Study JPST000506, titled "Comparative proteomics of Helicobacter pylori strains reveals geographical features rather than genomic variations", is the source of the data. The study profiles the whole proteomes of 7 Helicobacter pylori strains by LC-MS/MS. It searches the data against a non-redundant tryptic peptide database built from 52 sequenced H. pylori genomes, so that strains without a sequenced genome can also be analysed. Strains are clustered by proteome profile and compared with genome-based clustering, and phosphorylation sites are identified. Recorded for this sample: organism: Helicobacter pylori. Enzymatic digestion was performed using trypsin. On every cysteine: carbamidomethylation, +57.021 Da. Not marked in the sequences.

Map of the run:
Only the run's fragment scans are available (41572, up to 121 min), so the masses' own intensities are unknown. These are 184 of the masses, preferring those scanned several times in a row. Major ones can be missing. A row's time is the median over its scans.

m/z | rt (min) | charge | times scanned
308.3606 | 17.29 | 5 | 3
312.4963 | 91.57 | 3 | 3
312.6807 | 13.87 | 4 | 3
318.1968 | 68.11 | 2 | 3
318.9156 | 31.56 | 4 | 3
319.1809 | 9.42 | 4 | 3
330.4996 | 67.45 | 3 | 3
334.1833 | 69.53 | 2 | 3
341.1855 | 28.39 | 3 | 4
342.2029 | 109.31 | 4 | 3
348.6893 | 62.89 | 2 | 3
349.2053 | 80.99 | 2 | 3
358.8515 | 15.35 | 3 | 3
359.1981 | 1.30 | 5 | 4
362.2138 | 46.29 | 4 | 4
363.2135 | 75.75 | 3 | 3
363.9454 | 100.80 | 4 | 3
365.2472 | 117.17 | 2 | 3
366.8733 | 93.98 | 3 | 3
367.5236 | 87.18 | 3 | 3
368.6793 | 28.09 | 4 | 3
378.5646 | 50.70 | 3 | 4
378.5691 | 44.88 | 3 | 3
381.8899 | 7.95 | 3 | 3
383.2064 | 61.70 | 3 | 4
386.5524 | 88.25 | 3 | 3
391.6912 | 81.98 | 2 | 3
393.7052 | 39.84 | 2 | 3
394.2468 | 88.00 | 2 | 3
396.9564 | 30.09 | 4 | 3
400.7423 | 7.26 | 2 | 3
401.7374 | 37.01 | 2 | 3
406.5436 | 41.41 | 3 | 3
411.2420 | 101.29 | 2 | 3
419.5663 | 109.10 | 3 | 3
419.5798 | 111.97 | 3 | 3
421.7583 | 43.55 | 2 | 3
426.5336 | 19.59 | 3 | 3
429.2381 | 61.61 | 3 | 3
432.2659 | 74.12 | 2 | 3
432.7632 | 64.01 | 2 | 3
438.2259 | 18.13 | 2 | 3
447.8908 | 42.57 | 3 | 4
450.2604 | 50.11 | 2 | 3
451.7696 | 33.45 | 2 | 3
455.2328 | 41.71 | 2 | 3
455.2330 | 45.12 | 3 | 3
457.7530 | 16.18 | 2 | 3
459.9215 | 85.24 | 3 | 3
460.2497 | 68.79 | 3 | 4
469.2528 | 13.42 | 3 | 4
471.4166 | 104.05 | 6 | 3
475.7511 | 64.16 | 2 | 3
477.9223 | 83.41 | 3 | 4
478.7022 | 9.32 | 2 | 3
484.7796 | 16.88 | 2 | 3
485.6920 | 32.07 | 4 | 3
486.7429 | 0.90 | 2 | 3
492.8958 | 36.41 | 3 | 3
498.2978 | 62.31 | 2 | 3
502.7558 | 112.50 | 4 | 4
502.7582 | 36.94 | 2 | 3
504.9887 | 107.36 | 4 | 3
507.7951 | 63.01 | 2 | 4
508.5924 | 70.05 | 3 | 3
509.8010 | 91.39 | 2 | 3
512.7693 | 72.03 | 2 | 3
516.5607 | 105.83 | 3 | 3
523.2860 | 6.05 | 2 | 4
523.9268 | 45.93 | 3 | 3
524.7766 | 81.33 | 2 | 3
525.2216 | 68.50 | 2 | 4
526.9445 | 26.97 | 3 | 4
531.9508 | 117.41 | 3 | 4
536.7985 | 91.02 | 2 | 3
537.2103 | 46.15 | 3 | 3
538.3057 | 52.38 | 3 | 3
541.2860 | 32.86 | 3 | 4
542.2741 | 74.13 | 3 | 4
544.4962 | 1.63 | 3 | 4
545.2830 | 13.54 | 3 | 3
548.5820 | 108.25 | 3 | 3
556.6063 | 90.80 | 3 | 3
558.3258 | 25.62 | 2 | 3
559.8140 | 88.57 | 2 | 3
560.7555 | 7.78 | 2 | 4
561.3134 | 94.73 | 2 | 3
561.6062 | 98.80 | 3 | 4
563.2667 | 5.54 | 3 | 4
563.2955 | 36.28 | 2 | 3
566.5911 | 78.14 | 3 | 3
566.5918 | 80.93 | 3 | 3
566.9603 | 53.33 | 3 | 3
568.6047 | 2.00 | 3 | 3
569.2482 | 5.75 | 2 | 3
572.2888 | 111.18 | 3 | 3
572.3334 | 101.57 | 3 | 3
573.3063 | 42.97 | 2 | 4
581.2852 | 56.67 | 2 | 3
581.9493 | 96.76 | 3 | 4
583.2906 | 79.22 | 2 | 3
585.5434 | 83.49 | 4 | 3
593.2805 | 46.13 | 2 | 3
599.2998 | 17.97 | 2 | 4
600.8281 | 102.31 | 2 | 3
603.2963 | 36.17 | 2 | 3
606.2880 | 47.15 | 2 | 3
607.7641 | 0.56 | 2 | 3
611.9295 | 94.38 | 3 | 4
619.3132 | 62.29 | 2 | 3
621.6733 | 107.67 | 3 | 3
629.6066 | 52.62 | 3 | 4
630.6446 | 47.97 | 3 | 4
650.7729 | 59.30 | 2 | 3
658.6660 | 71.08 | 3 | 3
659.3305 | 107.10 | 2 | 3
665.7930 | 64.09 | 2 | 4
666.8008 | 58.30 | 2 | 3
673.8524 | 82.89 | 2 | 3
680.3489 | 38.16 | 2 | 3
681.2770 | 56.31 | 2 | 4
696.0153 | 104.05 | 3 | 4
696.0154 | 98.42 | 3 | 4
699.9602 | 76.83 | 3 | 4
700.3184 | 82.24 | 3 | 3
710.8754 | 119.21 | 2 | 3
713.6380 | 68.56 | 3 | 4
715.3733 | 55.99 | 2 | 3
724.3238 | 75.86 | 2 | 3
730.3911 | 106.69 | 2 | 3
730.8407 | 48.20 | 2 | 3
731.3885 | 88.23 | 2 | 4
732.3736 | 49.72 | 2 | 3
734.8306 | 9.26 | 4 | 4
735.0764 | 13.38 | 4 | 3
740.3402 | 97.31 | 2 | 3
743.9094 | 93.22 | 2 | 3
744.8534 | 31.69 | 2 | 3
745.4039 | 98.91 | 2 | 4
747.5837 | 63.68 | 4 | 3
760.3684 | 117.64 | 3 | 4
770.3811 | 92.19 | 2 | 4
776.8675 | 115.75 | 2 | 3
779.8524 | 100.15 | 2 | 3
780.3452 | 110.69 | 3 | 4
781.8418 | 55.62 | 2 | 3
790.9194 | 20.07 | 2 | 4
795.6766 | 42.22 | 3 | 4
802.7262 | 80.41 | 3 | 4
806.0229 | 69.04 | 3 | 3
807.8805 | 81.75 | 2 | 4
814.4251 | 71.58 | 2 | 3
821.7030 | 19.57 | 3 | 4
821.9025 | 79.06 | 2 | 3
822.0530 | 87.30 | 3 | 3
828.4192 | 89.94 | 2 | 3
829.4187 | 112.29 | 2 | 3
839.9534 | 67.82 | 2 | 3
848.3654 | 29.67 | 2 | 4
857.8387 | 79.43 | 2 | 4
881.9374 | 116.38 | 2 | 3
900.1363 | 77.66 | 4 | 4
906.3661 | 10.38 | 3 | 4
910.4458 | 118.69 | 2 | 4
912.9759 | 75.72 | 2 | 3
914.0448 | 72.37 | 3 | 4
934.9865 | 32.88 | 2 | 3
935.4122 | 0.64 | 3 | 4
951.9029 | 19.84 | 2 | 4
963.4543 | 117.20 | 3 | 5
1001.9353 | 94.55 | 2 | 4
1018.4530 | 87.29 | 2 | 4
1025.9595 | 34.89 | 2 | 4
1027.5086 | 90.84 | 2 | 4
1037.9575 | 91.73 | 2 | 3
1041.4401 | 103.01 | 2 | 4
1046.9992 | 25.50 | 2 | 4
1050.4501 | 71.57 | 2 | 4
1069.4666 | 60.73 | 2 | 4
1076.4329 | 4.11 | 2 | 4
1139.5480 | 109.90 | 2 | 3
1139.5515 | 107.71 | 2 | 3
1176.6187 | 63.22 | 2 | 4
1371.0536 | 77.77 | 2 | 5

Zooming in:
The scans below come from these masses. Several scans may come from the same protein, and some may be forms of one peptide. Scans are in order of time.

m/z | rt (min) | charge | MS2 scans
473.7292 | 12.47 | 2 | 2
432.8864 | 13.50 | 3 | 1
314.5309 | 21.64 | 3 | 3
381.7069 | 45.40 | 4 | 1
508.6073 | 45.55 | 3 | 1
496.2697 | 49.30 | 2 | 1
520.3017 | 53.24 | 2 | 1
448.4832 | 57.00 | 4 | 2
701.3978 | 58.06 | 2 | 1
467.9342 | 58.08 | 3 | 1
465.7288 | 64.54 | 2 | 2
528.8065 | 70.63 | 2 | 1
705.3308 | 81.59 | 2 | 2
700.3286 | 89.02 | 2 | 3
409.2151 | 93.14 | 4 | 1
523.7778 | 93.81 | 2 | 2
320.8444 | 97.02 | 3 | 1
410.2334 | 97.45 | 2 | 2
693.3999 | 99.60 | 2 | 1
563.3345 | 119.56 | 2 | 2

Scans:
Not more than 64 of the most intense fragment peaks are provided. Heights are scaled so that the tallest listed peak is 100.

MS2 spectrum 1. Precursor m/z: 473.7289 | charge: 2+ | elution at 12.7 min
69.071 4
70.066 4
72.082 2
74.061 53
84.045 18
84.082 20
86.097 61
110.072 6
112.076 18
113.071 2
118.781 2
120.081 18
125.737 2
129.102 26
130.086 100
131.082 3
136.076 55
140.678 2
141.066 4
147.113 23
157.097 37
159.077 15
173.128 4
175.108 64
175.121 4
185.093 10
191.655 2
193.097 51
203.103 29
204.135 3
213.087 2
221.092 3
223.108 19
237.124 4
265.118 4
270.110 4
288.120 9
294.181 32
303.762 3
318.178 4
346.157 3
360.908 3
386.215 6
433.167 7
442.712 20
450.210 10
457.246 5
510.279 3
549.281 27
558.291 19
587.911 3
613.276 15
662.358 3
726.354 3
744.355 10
Annotated peaks:
- imm Q-NH3, 84.045
- imm L/I, 86.097
- imm Y, 136.076
- y1, 175.121
- a2, 193.097
- b2, 221.092
- y3-CH4SO, 386.215
- y3, 450.210
- y4-CH4SO, 549.281
- y4, 613.276
- y5-CH4SO, 662.358
- y5, 726.354
Best match: GYIYQM[+15.9949]R
Est. probability: 0.85
Alternative assignments: other (0.15)
From: Replicative DNA helicase (A0A6F8EFF1)

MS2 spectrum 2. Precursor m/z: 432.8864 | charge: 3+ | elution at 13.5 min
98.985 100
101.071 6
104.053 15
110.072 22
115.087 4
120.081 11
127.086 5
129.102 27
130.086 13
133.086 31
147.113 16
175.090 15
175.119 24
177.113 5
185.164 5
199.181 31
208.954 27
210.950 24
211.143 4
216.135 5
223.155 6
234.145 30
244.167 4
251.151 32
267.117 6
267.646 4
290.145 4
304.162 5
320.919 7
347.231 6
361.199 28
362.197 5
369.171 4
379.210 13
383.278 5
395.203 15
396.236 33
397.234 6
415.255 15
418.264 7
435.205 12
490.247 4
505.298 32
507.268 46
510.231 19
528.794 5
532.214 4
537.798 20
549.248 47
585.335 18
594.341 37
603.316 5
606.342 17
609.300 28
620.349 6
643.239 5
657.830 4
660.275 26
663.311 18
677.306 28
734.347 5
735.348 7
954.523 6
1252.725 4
Annotated peaks:
- imm Q, 101.071
- imm M, 104.053
- imm H, 110.072
- y1, 175.119
- a2, 223.155
- b2, 251.151
- y2, 304.162
- b3-H2O, 361.199
- b3, 379.210
- y3, 435.205
- b4-NH3, 490.247
- b4, 507.268
- y4-NH3, 532.214
- y4, 549.248
- b5, 620.349
- y5-NH3, 660.275
- y5, 677.306
Best match: HLQQLQNMER
Est. probability: 0.99
Alternative assignments: none close
From: Replicative DNA helicase (A0A6F8EFF1)

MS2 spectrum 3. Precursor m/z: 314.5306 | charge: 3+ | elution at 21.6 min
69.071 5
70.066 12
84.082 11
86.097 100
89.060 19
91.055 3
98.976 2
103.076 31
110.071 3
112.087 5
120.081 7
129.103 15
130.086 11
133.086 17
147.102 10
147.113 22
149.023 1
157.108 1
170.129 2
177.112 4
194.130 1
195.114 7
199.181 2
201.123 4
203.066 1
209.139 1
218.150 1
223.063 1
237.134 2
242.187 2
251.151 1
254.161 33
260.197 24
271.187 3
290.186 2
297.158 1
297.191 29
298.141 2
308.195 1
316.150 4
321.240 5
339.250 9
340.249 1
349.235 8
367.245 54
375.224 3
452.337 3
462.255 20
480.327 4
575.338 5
Annotated peaks:
- imm P, 70.066
- imm K-NH3, 84.082
- imm L/I, 86.097
- imm R-NH3, 112.087
- y1-H2O, 129.103
- y1-NH3, 130.086
- y1, 147.113
- int LS, 201.123
- int SD, 203.066
- b2-NH3, 237.134
- y2-H2O, 242.187
- b2, 254.161
- y2, 260.197
- int LSD-H2O, 298.141
- int LSD, 316.150
- a3, 339.250
- b3-H2O, 349.235
- b3, 367.245
- y3, 375.224
- a4, 452.337
- y4, 462.255
- b4, 480.327
- y5, 575.338
Best match: RPILSDIK
Est. probability: 0.99
Alternative assignments: none close
From: Replicative DNA helicase (A0A6F8EFF1)

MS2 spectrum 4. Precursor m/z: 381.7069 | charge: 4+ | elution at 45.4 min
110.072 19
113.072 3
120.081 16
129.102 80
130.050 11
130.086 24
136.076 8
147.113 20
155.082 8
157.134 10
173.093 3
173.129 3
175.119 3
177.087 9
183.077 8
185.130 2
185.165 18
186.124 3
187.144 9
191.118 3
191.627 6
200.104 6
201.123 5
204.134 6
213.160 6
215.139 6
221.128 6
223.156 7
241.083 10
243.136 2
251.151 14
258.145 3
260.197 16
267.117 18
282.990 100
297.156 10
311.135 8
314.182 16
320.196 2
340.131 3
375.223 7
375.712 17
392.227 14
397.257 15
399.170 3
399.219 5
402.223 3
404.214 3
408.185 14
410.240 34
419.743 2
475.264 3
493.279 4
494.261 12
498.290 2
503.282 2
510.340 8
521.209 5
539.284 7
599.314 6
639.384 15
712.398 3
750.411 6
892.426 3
Annotated peaks:
- imm H, 110.072
- y1-H2O, 129.102
- y1-NH3, 130.086
- y1, 147.113
- y2, 260.197
- b3-H2O, 297.156
- y5++, 320.196
- y6-H2O++, 375.223
- y6-NH3++, 375.712
- y3, 397.257
- b4-H2O, 410.240
- y7++, 419.743
- y8-H2O++, 475.264
- int ELHL, 493.279
- y4, 510.340
- b5-H2O, 539.284
- y5, 639.384
- y6-NH3, 750.411
Best match: EGKIEEAQELHLK
Est. probability: 0.99
Alternative assignments: none close
From: Replicative DNA helicase (A0A6F8EFF1)

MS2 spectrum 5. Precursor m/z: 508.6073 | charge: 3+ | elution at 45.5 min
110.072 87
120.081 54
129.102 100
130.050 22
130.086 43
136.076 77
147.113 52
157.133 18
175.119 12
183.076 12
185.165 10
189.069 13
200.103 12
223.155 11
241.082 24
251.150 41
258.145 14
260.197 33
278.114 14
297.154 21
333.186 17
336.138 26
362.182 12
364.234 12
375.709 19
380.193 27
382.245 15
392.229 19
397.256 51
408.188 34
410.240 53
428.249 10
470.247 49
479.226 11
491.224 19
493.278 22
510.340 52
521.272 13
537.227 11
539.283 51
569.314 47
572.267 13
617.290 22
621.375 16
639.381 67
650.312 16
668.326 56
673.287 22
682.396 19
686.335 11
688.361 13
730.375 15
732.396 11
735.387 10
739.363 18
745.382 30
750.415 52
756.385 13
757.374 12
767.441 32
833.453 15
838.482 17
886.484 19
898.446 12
Same neutral mass as scan 4, in a different charge state and at about the same time. The peaks in common include that scan's y1, y2, y3, y4 and y5.
Annotated peaks:
- imm H, 110.072
- y1-H2O, 129.102
- y1-NH3, 130.086
- y1, 147.113
- int AQ, 200.103
- int LH-CO, 223.155
- int LH, 251.150
- y2, 260.197
- b3-H2O, 297.154
- int ELH-H2O, 362.182
- int LHL, 364.234
- y6-NH3++, 375.709
- int ELH, 380.193
- y3, 397.256
- b4-H2O, 410.240
- b4, 428.249
- int ELHL, 493.278
- y4, 510.340
- b5-H2O, 539.283
- y5-H2O, 621.375
- y5, 639.381
- b6-H2O, 668.326
- b6, 686.335
- b7-H2O, 739.363
- y6-NH3, 750.415
- b7, 757.374
- y6, 767.441
- y7, 838.482
Best match: EGKIEEAQELHLK
Est. probability: 0.99
Alternative assignments: none close
From: Replicative DNA helicase (A0A6F8EFF1)

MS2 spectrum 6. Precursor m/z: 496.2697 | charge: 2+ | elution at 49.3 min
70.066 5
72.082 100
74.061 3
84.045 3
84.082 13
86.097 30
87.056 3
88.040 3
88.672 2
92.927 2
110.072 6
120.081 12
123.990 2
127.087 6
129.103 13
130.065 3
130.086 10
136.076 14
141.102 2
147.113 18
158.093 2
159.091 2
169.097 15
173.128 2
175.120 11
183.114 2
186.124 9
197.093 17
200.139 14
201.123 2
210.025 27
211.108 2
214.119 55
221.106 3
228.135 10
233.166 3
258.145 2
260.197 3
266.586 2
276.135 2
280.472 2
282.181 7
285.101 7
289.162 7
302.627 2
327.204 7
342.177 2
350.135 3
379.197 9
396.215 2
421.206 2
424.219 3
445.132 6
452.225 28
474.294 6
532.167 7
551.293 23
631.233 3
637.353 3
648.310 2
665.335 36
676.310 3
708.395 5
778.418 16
Annotated peaks:
- imm V, 72.082
- imm L/I, 86.097
- imm N, 87.056
- imm Y, 136.076
- y1-NH3, 158.093
- y1, 175.120
- a2, 186.124
- b2-NH3, 197.093
- int NL-CO, 200.139
- b2, 214.119
- int NL, 228.135
- y2, 289.162
- b3, 327.204
- int NLN, 342.177
- b4-NH3, 424.219
- y3, 452.225
- y4, 551.293
- y5-NH3, 648.310
- y5, 665.335
- y6, 778.418
Best match: VNLNVYNR
Est. probability: 0.99
Alternative assignments: none close
From: Lipid A deacylase LpxR family protein (EC547_00070, A0AB37V1S1)
Probably co-isolated: M[+15.9949]HCSVM[+15.9949]AYDVIK (3+), giving y1 147.113, y2 260.197, b2 285.101, b3 445.132, y4 474.294, b4 532.167, b5 631.233, y5 637.353, y6 708.395

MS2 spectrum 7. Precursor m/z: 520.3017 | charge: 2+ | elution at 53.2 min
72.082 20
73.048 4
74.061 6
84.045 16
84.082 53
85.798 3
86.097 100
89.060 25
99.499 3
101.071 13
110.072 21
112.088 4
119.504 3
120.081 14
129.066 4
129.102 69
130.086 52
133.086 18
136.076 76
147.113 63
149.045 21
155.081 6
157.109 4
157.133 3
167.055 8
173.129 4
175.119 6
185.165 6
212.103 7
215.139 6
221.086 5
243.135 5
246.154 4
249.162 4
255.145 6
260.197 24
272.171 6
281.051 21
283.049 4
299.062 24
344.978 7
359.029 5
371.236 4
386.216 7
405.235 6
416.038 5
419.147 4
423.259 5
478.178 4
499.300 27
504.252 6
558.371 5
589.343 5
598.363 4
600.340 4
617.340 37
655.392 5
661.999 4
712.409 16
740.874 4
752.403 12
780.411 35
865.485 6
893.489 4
Annotated peaks:
- imm K-NH3, 84.082
- imm L/I, 86.097
- imm R-NH3, 112.088
- y1-H2O, 129.102
- y1-NH3, 130.086
- imm Y, 136.076
- y1, 147.113
- y2, 260.197
- y3, 423.259
- b4, 504.252
- a5, 589.343
- b5, 617.340
- b6, 780.411
- y7-H2O, 865.485
- b7, 893.489
Best match: RPYSIYLK
Est. probability: 0.65
Alternative assignments: other (0.35)
From: Penta-phosphate guanosine-3'-pyrophosphohydrolase (B0X69_05920, A0A4Y4WU36), if the peptide is right

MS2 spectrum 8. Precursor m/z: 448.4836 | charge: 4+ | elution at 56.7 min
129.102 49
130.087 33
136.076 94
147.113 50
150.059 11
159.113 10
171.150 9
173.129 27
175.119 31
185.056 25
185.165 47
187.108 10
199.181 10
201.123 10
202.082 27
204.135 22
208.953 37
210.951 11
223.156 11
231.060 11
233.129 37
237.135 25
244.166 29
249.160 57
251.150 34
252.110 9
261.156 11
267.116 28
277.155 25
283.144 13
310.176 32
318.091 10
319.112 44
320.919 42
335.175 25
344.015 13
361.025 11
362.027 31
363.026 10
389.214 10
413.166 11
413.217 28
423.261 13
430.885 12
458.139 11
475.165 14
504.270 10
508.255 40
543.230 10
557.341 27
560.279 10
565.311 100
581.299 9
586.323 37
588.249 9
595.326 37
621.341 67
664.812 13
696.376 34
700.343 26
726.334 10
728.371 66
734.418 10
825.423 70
Annotated peaks:
- imm Y, 136.076
- y1, 175.119
- a2, 185.165
- y7++, 413.217
- y5, 565.311
- y11++, 664.812
- y6, 728.371
- y7, 825.423
Best match: LVHLHDNHPYGGYLR
Est. probability: 0.90
Alternative assignments: none close
From: Lipid A deacylase LpxR family protein (EC547_00070, A0AB37V1S1)

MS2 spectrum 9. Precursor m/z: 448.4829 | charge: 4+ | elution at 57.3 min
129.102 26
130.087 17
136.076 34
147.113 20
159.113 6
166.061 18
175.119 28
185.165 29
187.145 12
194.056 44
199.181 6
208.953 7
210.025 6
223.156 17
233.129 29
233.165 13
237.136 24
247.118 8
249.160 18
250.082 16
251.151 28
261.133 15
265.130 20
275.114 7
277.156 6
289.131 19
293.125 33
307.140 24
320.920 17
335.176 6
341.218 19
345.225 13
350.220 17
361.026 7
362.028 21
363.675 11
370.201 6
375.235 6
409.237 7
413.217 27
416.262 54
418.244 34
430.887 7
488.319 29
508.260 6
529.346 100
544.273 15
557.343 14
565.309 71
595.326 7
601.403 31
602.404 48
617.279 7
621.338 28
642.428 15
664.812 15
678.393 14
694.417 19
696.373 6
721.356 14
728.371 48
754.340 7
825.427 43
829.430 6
Same precursor as scan 8. Shared peaks include that scan's y1, y5, y6, y7, y7++ and y11++.
Annotated peaks:
- imm Y, 136.076
- y1, 175.119
- a2, 185.165
- b3, 350.220
- y7++, 413.217
- y5, 565.309
- y11++, 664.812
- y12++, 721.356
- y6, 728.371
- y7, 825.427
- b7, 829.430
Best match: LVHLHDNHPYGGYLR
Est. probability: 0.99
Alternative assignments: none close
From: Lipid A deacylase LpxR family protein (EC547_00070, A0AB37V1S1)

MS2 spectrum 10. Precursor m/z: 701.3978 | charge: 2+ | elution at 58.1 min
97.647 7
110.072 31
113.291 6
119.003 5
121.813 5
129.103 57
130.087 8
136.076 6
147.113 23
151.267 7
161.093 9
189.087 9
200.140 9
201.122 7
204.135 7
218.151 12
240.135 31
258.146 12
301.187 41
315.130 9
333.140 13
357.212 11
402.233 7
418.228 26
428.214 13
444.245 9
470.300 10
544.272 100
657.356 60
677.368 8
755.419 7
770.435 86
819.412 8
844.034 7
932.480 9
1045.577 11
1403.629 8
Annotated peaks:
- y1-H2O, 129.103
- y1-NH3, 130.087
- y1, 147.113
- y2, 204.135
- b3-H2O, 240.135
- b3, 258.146
- b4, 357.212
- b5, 470.300
- y8-CH4SO, 755.419
- y8, 819.412
- y9, 932.480
- y10, 1045.577
Best match: GSLVIIGARPSM[+15.9949]GK
Est. probability: 0.45
Alternative assignments: GSLVILGARPSM[+15.9949]GK (0.45)
Leucine and isoleucine cannot be told apart here.
From: Replicative DNA helicase (A0A6F8EFF1)

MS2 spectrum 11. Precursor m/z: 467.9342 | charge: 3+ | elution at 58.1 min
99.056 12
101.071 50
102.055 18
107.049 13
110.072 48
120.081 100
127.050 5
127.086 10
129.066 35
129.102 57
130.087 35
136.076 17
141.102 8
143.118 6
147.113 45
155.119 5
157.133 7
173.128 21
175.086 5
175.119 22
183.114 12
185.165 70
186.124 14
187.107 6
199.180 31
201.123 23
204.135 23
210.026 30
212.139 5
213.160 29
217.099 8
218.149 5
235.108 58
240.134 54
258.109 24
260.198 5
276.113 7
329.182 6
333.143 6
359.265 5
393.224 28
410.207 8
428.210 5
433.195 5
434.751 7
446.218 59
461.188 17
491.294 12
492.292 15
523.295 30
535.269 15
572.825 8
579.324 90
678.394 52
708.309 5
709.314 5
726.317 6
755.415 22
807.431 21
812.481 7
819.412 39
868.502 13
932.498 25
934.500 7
Annotated peaks:
- b2-H2O, 127.050
- y1-H2O, 129.102
- y1-NH3, 130.087
- y1, 147.113
- y2-H2O, 186.124
- y2-NH3, 187.107
- y2, 204.135
- b3-H2O, 240.134
- y8++, 410.207
- y10-CH4SO++, 491.294
- y10++, 523.295
- y11++, 572.825
- y8-CH4SO, 755.415
- y8, 819.412
- y9-CH4SO, 868.502
- y9, 932.498
Best match: GSLVIIGARPSM[+15.9949]GK
Est. probability: 0.45
Alternative assignments: GSLVILGARPSM[+15.9949]GK (0.45)
Leucine and isoleucine cannot be told apart here.
From: Replicative DNA helicase (A0A6F8EFF1)

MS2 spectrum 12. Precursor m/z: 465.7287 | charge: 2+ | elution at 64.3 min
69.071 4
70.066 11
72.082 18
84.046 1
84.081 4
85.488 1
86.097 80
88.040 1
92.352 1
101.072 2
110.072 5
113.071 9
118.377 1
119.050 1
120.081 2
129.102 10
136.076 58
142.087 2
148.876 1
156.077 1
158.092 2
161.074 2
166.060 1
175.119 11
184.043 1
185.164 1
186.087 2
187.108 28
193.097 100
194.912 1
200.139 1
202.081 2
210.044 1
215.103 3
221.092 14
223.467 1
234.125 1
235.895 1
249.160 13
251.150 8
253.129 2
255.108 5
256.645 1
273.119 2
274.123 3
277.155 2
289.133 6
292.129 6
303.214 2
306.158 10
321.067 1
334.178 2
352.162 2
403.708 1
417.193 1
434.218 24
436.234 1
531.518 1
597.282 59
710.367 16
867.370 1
Compared with scan 1, the neutral mass is about 16.00 Da lighter. Shared peaks include scan 1's b2 and y1. Moved by the same mass: scan 1's y3 to 434.218, y4 to 597.282, y5 to 710.367.
Annotated peaks:
- imm Q-NH3, 84.046
- imm L/I, 86.097
- imm Q, 101.072
- imm Y, 136.076
- y1-NH3, 158.092
- y1, 175.119
- a2, 193.097
- b2, 221.092
- int YI-CO, 249.160
- int YI, 277.155
- y2-NH3, 289.133
- int YQ, 292.129
- y2, 306.158
- b3, 334.178
- y3-NH3, 417.193
- y3, 434.218
- y4, 597.282
- y5, 710.367
Best match: GYIYQMR
Est. probability: 0.99
Alternative assignments: none close
From: Replicative DNA helicase (A0A6F8EFF1)

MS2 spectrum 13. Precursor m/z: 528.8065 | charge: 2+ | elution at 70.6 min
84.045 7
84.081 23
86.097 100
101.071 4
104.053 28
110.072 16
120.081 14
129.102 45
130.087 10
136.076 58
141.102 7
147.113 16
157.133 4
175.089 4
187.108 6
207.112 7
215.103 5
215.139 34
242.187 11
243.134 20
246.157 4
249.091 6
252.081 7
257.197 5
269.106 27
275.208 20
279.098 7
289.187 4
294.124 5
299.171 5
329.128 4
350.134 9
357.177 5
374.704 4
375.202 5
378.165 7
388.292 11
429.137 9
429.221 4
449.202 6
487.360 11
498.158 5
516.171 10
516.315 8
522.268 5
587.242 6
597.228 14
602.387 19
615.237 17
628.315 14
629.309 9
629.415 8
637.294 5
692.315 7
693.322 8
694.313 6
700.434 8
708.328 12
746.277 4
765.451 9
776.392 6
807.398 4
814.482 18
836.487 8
Annotated peaks:
- imm E-H2O, 84.045
- imm K-NH3, 84.081
- imm L/I, 86.097
- y1-H2O, 129.102
- y1-NH3, 130.087
- y1, 147.113
- a2, 215.139
- b2, 243.134
- y3, 289.187
- int NAL, 299.171
- b3, 357.177
- y5, 516.315
- y7, 700.434
- y8, 814.482
Best match: IENALNLAAK
Est. probability: 0.99
Alternative assignments: none close
From: Penta-phosphate guanosine-3'-pyrophosphohydrolase (B0X69_05920, A0A4Y4WU36)

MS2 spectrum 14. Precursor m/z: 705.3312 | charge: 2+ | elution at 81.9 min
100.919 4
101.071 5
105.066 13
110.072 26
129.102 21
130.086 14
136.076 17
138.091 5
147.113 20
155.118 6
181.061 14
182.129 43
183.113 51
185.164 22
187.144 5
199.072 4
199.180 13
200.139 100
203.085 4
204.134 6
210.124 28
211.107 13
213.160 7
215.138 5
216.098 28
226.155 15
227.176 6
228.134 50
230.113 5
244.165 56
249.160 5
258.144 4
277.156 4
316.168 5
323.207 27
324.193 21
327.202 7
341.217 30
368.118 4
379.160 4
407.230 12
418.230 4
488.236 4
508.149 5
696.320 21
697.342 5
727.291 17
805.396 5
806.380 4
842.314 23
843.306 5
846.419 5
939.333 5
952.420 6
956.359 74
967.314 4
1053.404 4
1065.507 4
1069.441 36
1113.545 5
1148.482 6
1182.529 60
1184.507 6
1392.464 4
Annotated peaks:
- a1, 101.071
- y1-H2O, 129.102
- y1-NH3, 130.086
- imm Y, 136.076
- y1, 147.113
- int VL-CO, 185.164
- int LL-CO, 199.180
- a2, 200.139
- b2-H2O, 210.124
- b2-NH3, 211.107
- int VL, 213.160
- y2-H2O, 226.155
- int LL, 227.176
- b2, 228.134
- y2, 244.165
- b3-H2O, 323.207
- b3-NH3, 324.193
- b3, 341.217
- y3, 407.230
- parent-H2O++, 696.320
- y5, 727.291
- y6, 842.314
- y7-NH3, 939.333
- y7, 956.359
- y8, 1069.441
- b9-H2O, 1148.482
- y9, 1182.529
Best match: QVLLNDCCYPK
Est. probability: 0.99
Alternative assignments: none close
From: Penta-phosphate guanosine-3'-pyrophosphohydrolase (B0X69_05920, A0A4Y4WU36)

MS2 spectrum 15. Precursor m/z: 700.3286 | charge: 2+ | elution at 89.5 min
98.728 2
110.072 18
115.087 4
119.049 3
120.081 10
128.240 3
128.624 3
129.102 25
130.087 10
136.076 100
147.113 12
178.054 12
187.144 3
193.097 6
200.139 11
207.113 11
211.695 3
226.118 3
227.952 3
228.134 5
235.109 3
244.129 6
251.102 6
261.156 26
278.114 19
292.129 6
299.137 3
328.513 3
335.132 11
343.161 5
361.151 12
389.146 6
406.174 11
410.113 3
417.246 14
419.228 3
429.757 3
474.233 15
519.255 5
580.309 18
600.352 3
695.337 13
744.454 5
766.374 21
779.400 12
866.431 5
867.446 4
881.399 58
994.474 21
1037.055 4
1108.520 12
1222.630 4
Annotated peaks:
- y1-H2O, 129.102
- y1-NH3, 130.087
- imm Y, 136.076
- y1, 147.113
- int NL-CO, 200.139
- int NL, 228.134
- y2-NH3, 244.129
- y2, 261.156
- int YN, 278.114
- b3, 292.129
- int GYN, 335.132
- int NLD, 343.161
- b4-NH3, 389.146
- b4, 406.174
- y4, 417.246
- b5, 519.255
- y5, 580.309
- y6, 695.337
- y7, 766.374
- y8, 881.399
- y9, 994.474
- y10, 1108.520
Best match: AGYNLDADYGVNK
Est. probability: 0.99
Alternative assignments: none close
From: Lipid A deacylase LpxR family protein (EC547_00070, A0AB37V1S1)

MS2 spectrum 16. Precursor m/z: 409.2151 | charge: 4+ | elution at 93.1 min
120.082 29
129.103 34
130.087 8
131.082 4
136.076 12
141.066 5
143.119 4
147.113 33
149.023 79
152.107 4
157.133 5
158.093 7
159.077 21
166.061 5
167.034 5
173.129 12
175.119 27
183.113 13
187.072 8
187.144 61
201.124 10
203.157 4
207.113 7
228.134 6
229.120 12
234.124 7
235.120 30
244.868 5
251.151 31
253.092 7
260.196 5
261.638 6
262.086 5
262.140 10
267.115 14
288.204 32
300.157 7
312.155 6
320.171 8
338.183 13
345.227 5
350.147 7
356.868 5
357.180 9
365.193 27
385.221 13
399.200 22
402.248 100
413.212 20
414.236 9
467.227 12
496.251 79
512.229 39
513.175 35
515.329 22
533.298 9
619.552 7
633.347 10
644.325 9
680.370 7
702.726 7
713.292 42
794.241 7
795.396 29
Annotated peaks:
- y1-H2O, 129.103
- y1-NH3, 130.087
- y1, 147.113
- b2, 251.151
- y2, 262.140
- int LDA, 300.157
- int PHD, 350.147
- b3, 365.193
- y3, 399.200
- y4, 496.251
- b4, 512.229
- y6, 680.370
- y7, 795.396
Best match: LHNM[+15.9949]LTLDALPHDK
Est. probability: 0.99
Alternative assignments: none close
From: Penta-phosphate guanosine-3'-pyrophosphohydrolase (B0X69_05920, A0A4Y4WU36)
Probably co-isolated: SLHEMDINLR (3+), giving y1 175.119, b2 201.124, y2 288.204, b3 338.183, y3 402.248, b4 467.227, y4 515.329, b6 713.292

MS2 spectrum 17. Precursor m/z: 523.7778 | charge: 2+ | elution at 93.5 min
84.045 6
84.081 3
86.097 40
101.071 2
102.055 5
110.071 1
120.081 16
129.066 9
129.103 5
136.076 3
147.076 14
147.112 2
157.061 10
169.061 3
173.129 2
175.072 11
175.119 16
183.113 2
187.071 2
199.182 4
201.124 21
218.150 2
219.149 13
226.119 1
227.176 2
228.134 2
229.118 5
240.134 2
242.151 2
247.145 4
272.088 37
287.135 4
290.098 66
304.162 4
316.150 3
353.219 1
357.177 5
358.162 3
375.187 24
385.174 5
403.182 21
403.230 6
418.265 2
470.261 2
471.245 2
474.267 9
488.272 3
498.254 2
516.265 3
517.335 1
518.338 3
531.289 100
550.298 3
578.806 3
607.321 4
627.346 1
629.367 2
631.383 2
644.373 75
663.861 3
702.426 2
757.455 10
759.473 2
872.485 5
Annotated peaks:
- imm E-H2O, 84.045
- imm L/I, 86.097
- int GA-CO, 101.071
- imm E, 102.055
- int GA, 129.066
- a2, 147.076
- b2-H2O, 157.061
- b2, 175.072
- y1, 175.119
- int IL-CO, 199.182
- int DI-CO, 201.124
- int IL, 227.176
- int GAV, 228.134
- int DI, 229.118
- int LGA, 242.151
- b3-H2O, 272.088
- y2-NH3, 287.135
- b3, 290.098
- y2, 304.162
- int SDI, 316.150
- int GAVE, 357.177
- a4, 375.187
- b4-H2O, 385.174
- b4, 403.182
- y3, 403.230
- y4, 474.267
- a5, 488.272
- b5-H2O, 498.254
- b5, 516.265
- y5, 531.289
- y6-NH3, 627.346
- y6, 644.373
- y7, 757.455
- y8, 872.485
Best match: SSDILGAVER
Est. probability: 0.99
Alternative assignments: none close
From: Replicative DNA helicase (A0A6F8EFF1)

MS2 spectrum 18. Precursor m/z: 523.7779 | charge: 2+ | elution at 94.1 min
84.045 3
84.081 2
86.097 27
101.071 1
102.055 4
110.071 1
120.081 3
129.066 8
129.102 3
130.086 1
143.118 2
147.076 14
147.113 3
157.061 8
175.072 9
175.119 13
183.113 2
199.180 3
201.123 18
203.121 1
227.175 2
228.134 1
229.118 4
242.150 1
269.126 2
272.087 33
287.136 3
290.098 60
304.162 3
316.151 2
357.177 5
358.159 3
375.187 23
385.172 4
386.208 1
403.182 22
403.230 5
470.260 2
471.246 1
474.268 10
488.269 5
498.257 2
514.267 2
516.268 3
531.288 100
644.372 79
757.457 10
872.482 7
Same precursor as scan 17. Recurring here: that scan's y1, y2, y3, y4, y5, y6, y7 and y8.
Annotated peaks:
- imm E-H2O, 84.045
- imm L/I, 86.097
- int GA-CO, 101.071
- imm E, 102.055
- int GA, 129.066
- a2, 147.076
- b2-H2O, 157.061
- b2, 175.072
- y1, 175.119
- int IL-CO, 199.180
- int DI-CO, 201.123
- int IL, 227.175
- int GAV, 228.134
- int DI, 229.118
- int LGA, 242.150
- b3-H2O, 272.087
- y2-NH3, 287.136
- b3, 290.098
- y2, 304.162
- int SDI, 316.151
- int GAVE, 357.177
- a4, 375.187
- b4-H2O, 385.172
- b4, 403.182
- y3, 403.230
- y4, 474.268
- a5, 488.269
- b5-H2O, 498.257
- y5-NH3, 514.267
- b5, 516.268
- y5, 531.288
- y6, 644.372
- y7, 757.457
- y8, 872.482
Best match: SSDILGAVER
Est. probability: 0.99
Alternative assignments: none close
From: Replicative DNA helicase (A0A6F8EFF1)

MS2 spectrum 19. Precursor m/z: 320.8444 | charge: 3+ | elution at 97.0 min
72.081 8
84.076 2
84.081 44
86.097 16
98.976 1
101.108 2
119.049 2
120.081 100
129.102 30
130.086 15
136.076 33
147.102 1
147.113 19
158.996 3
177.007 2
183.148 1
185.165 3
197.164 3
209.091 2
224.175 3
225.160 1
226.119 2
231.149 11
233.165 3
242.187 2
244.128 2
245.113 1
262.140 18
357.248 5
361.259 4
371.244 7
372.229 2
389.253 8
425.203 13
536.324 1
Annotated peaks:
- imm K-NH3, 84.081
- imm L/I, 86.097
- a1, 101.108
- imm F, 120.081
- y1-H2O, 129.102
- y1-NH3, 130.086
- imm Y, 136.076
- y1, 147.113
- b2-H2O, 224.175
- b2-NH3, 225.160
- b2, 242.187
- y2-H2O, 244.128
- y2-NH3, 245.113
- y2, 262.140
- a3, 361.259
- b3-H2O, 371.244
- b3-NH3, 372.229
- b3, 389.253
- y3, 425.203
- b4, 536.324
Best match: KLFFYDK
Est. probability: 0.99
Alternative assignments: none close
From: Replicative DNA helicase (A0A6F8EFF1)

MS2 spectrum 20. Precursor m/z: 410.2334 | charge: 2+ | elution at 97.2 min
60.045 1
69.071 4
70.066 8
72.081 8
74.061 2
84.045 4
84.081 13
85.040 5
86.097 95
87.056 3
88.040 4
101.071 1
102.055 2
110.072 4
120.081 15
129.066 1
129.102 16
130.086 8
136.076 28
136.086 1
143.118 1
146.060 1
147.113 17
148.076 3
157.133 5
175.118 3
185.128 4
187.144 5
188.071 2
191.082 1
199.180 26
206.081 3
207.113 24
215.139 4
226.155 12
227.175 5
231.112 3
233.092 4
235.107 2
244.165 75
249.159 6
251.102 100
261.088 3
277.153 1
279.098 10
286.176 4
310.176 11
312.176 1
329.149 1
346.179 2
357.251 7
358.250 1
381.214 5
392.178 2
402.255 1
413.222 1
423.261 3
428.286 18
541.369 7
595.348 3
Annotated peaks:
- imm P, 70.066
- imm K-NH3, 84.081
- imm L/I, 86.097
- a1, 88.040
- y1-H2O, 129.102
- y1-NH3, 130.086
- imm Y, 136.076
- y1, 147.113
- int IA-CO, 157.133
- int IA, 185.128
- y2-H2O, 226.155
- y2, 244.165
- int YI-CO, 249.159
- a2, 251.102
- b2-H2O, 261.088
- int YI, 277.153
- b2, 279.098
- y3, 357.251
- b3, 392.178
- y4, 428.286
- y5, 541.369
Best match: DYIALPK
Est. probability: 0.99
Alternative assignments: none close
From: Penta-phosphate guanosine-3'-pyrophosphohydrolase (B0X69_05920, A0A4Y4WU36)

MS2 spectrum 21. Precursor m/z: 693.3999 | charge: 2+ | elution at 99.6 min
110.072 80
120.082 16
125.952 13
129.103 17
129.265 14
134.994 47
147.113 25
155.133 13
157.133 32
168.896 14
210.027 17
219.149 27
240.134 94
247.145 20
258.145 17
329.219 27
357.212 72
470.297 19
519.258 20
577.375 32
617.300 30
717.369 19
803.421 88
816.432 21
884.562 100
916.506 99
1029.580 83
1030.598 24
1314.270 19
Annotated peaks:
- y1-H2O, 129.103
- y1, 147.113
- b3-H2O, 240.134
- b3, 258.145
- a4, 329.219
- b4, 357.212
- b5, 470.297
- y5, 519.258
- y8, 803.421
- y9, 916.506
- y10, 1029.580
Best match: GSLVIIGARPSMGK
Est. probability: 0.45
Alternative assignments: GSLVILGARPSMGK (0.45)
Leucine and isoleucine cannot be told apart here.
From: Replicative DNA helicase (A0A6F8EFF1)

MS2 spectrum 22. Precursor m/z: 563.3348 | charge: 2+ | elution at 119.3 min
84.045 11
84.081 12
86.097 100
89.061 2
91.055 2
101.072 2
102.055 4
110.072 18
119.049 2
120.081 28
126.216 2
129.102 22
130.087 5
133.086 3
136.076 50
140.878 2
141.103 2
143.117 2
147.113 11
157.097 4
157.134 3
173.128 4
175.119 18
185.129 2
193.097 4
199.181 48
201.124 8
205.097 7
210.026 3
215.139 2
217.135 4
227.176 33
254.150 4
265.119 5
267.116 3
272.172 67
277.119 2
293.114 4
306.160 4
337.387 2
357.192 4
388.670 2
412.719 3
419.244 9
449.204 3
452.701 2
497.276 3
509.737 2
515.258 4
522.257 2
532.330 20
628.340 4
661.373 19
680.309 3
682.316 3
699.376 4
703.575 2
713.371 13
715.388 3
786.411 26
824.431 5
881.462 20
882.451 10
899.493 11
Annotated peaks:
- imm Q-NH3, 84.045
- imm L/I, 86.097
- imm Q, 101.072
- int AI-CO, 157.134
- int IS-CO, 173.128
- y1, 175.119
- int AI, 185.129
- a2, 199.181
- int IS, 201.124
- b2, 227.176
- y2, 272.172
- y5-NH3++, 306.160
- y4, 515.258
- y5, 628.340
- y6, 699.376
- y7, 786.411
- y8, 899.493
Best match: ILISAIQDPR
Est. probability: 0.99
Alternative assignments: none close
From: Penta-phosphate guanosine-3'-pyrophosphohydrolase (B0X69_05920, A0A4Y4WU36)

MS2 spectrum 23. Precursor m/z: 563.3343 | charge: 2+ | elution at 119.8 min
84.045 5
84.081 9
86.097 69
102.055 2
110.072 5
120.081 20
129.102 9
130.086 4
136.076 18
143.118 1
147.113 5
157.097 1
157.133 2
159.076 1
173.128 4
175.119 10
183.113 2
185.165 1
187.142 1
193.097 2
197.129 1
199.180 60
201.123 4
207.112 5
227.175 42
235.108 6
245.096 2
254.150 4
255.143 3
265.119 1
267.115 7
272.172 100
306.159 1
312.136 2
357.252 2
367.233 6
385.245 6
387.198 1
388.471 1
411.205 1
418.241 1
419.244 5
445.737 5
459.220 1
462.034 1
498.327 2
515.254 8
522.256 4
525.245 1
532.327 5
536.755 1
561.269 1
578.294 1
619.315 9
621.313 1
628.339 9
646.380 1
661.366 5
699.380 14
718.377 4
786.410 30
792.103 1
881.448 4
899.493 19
The same precursor as scan 22. Shared peaks include that scan's b2, y1, y2, y4, y5, y6, y7 and y8.
Annotated peaks:
- imm Q-NH3, 84.045
- imm L/I, 86.097
- int SA, 159.076
- int IS-CO, 173.128
- y1, 175.119
- int IS-H2O, 183.113
- a2, 199.180
- int IS, 201.123
- b2, 227.175
- y2-NH3, 255.143
- y2, 272.172
- y5-NH3++, 306.159
- int LISA, 385.245
- y3, 387.198
- b5, 498.327
- y4, 515.254
- y5, 628.339
- y6, 699.380
- y7, 786.410
- y8, 899.493
Best match: ILISAIQDPR
Est. probability: 0.99
Alternative assignments: none close
From: Penta-phosphate guanosine-3'-pyrophosphohydrolase (B0X69_05920, A0A4Y4WU36)

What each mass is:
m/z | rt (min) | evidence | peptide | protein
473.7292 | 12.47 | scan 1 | GYIYQM[+15.9949]R | Replicative DNA helicase (A0A6F8EFF1)
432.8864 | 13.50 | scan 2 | HLQQLQNMER | Replicative DNA helicase (A0A6F8EFF1)
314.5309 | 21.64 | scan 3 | RPILSDIK | Replicative DNA helicase (A0A6F8EFF1)
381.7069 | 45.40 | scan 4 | EGKIEEAQELHLK | Replicative DNA helicase (A0A6F8EFF1)
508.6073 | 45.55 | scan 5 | EGKIEEAQELHLK | Replicative DNA helicase (A0A6F8EFF1)
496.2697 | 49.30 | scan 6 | VNLNVYNR | Lipid A deacylase LpxR family protein (A0AB37V1S1)
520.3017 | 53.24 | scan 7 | RPYSIYLK (uncertain) | Penta-phosphate guanosine-3'-pyrophosphohydrolase (A0A4Y4WU36), if the peptide is right
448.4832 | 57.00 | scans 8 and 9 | LVHLHDNHPYGGYLR | Lipid A deacylase LpxR family protein (A0AB37V1S1)
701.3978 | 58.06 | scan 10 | GSLVIIGARPSM[+15.9949]GK (I or L uncertain) | Replicative DNA helicase (A0A6F8EFF1)
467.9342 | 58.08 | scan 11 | GSLVIIGARPSM[+15.9949]GK (I or L uncertain) | Replicative DNA helicase (A0A6F8EFF1)
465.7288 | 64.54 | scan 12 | GYIYQMR | Replicative DNA helicase (A0A6F8EFF1)
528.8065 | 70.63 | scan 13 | IENALNLAAK | Penta-phosphate guanosine-3'-pyrophosphohydrolase (A0A4Y4WU36)
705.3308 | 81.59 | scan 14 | QVLLNDCCYPK | Penta-phosphate guanosine-3'-pyrophosphohydrolase (A0A4Y4WU36)
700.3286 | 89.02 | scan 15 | AGYNLDADYGVNK | Lipid A deacylase LpxR family protein (A0AB37V1S1)
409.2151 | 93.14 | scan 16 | LHNM[+15.9949]LTLDALPHDK | Penta-phosphate guanosine-3'-pyrophosphohydrolase (A0A4Y4WU36)
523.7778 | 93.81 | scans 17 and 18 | SSDILGAVER | Replicative DNA helicase (A0A6F8EFF1)
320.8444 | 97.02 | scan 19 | KLFFYDK | Replicative DNA helicase (A0A6F8EFF1)
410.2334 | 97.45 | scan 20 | DYIALPK | Penta-phosphate guanosine-3'-pyrophosphohydrolase (A0A4Y4WU36)
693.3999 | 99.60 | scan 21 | GSLVIIGARPSMGK (I or L uncertain) | Replicative DNA helicase (A0A6F8EFF1)
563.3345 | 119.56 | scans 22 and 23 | ILISAIQDPR | Penta-phosphate guanosine-3'-pyrophosphohydrolase (A0A4Y4WU36)

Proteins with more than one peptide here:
- Scans 1, 2, 3, 4, 5, 10, 11, 12, 17, 18, 19 and 21: 7 peptides of Replicative DNA helicase (A0A6F8EFF1). These scans cover residues 6-15, 128-137, 196-209, 279-285, 366-373, 391-397 and 409-421 of its 488 residues.
- Scans 6, 8, 9 and 15: 3 peptides of Lipid A deacylase LpxR family protein (EC547_00070, A0AB37V1S1). These scans cover residues 111-133 and 228-240 of its 336 residues.
- Scans 13, 14, 16, 20, 22 and 23: 5 peptides of Penta-phosphate guanosine-3'-pyrophosphohydrolase (B0X69_05920, A0A4Y4WU36). These scans cover residues 42-51, 149-158, 168-181, 324-330 and 636-646 of its 777 residues. Scan 7 may belong here too.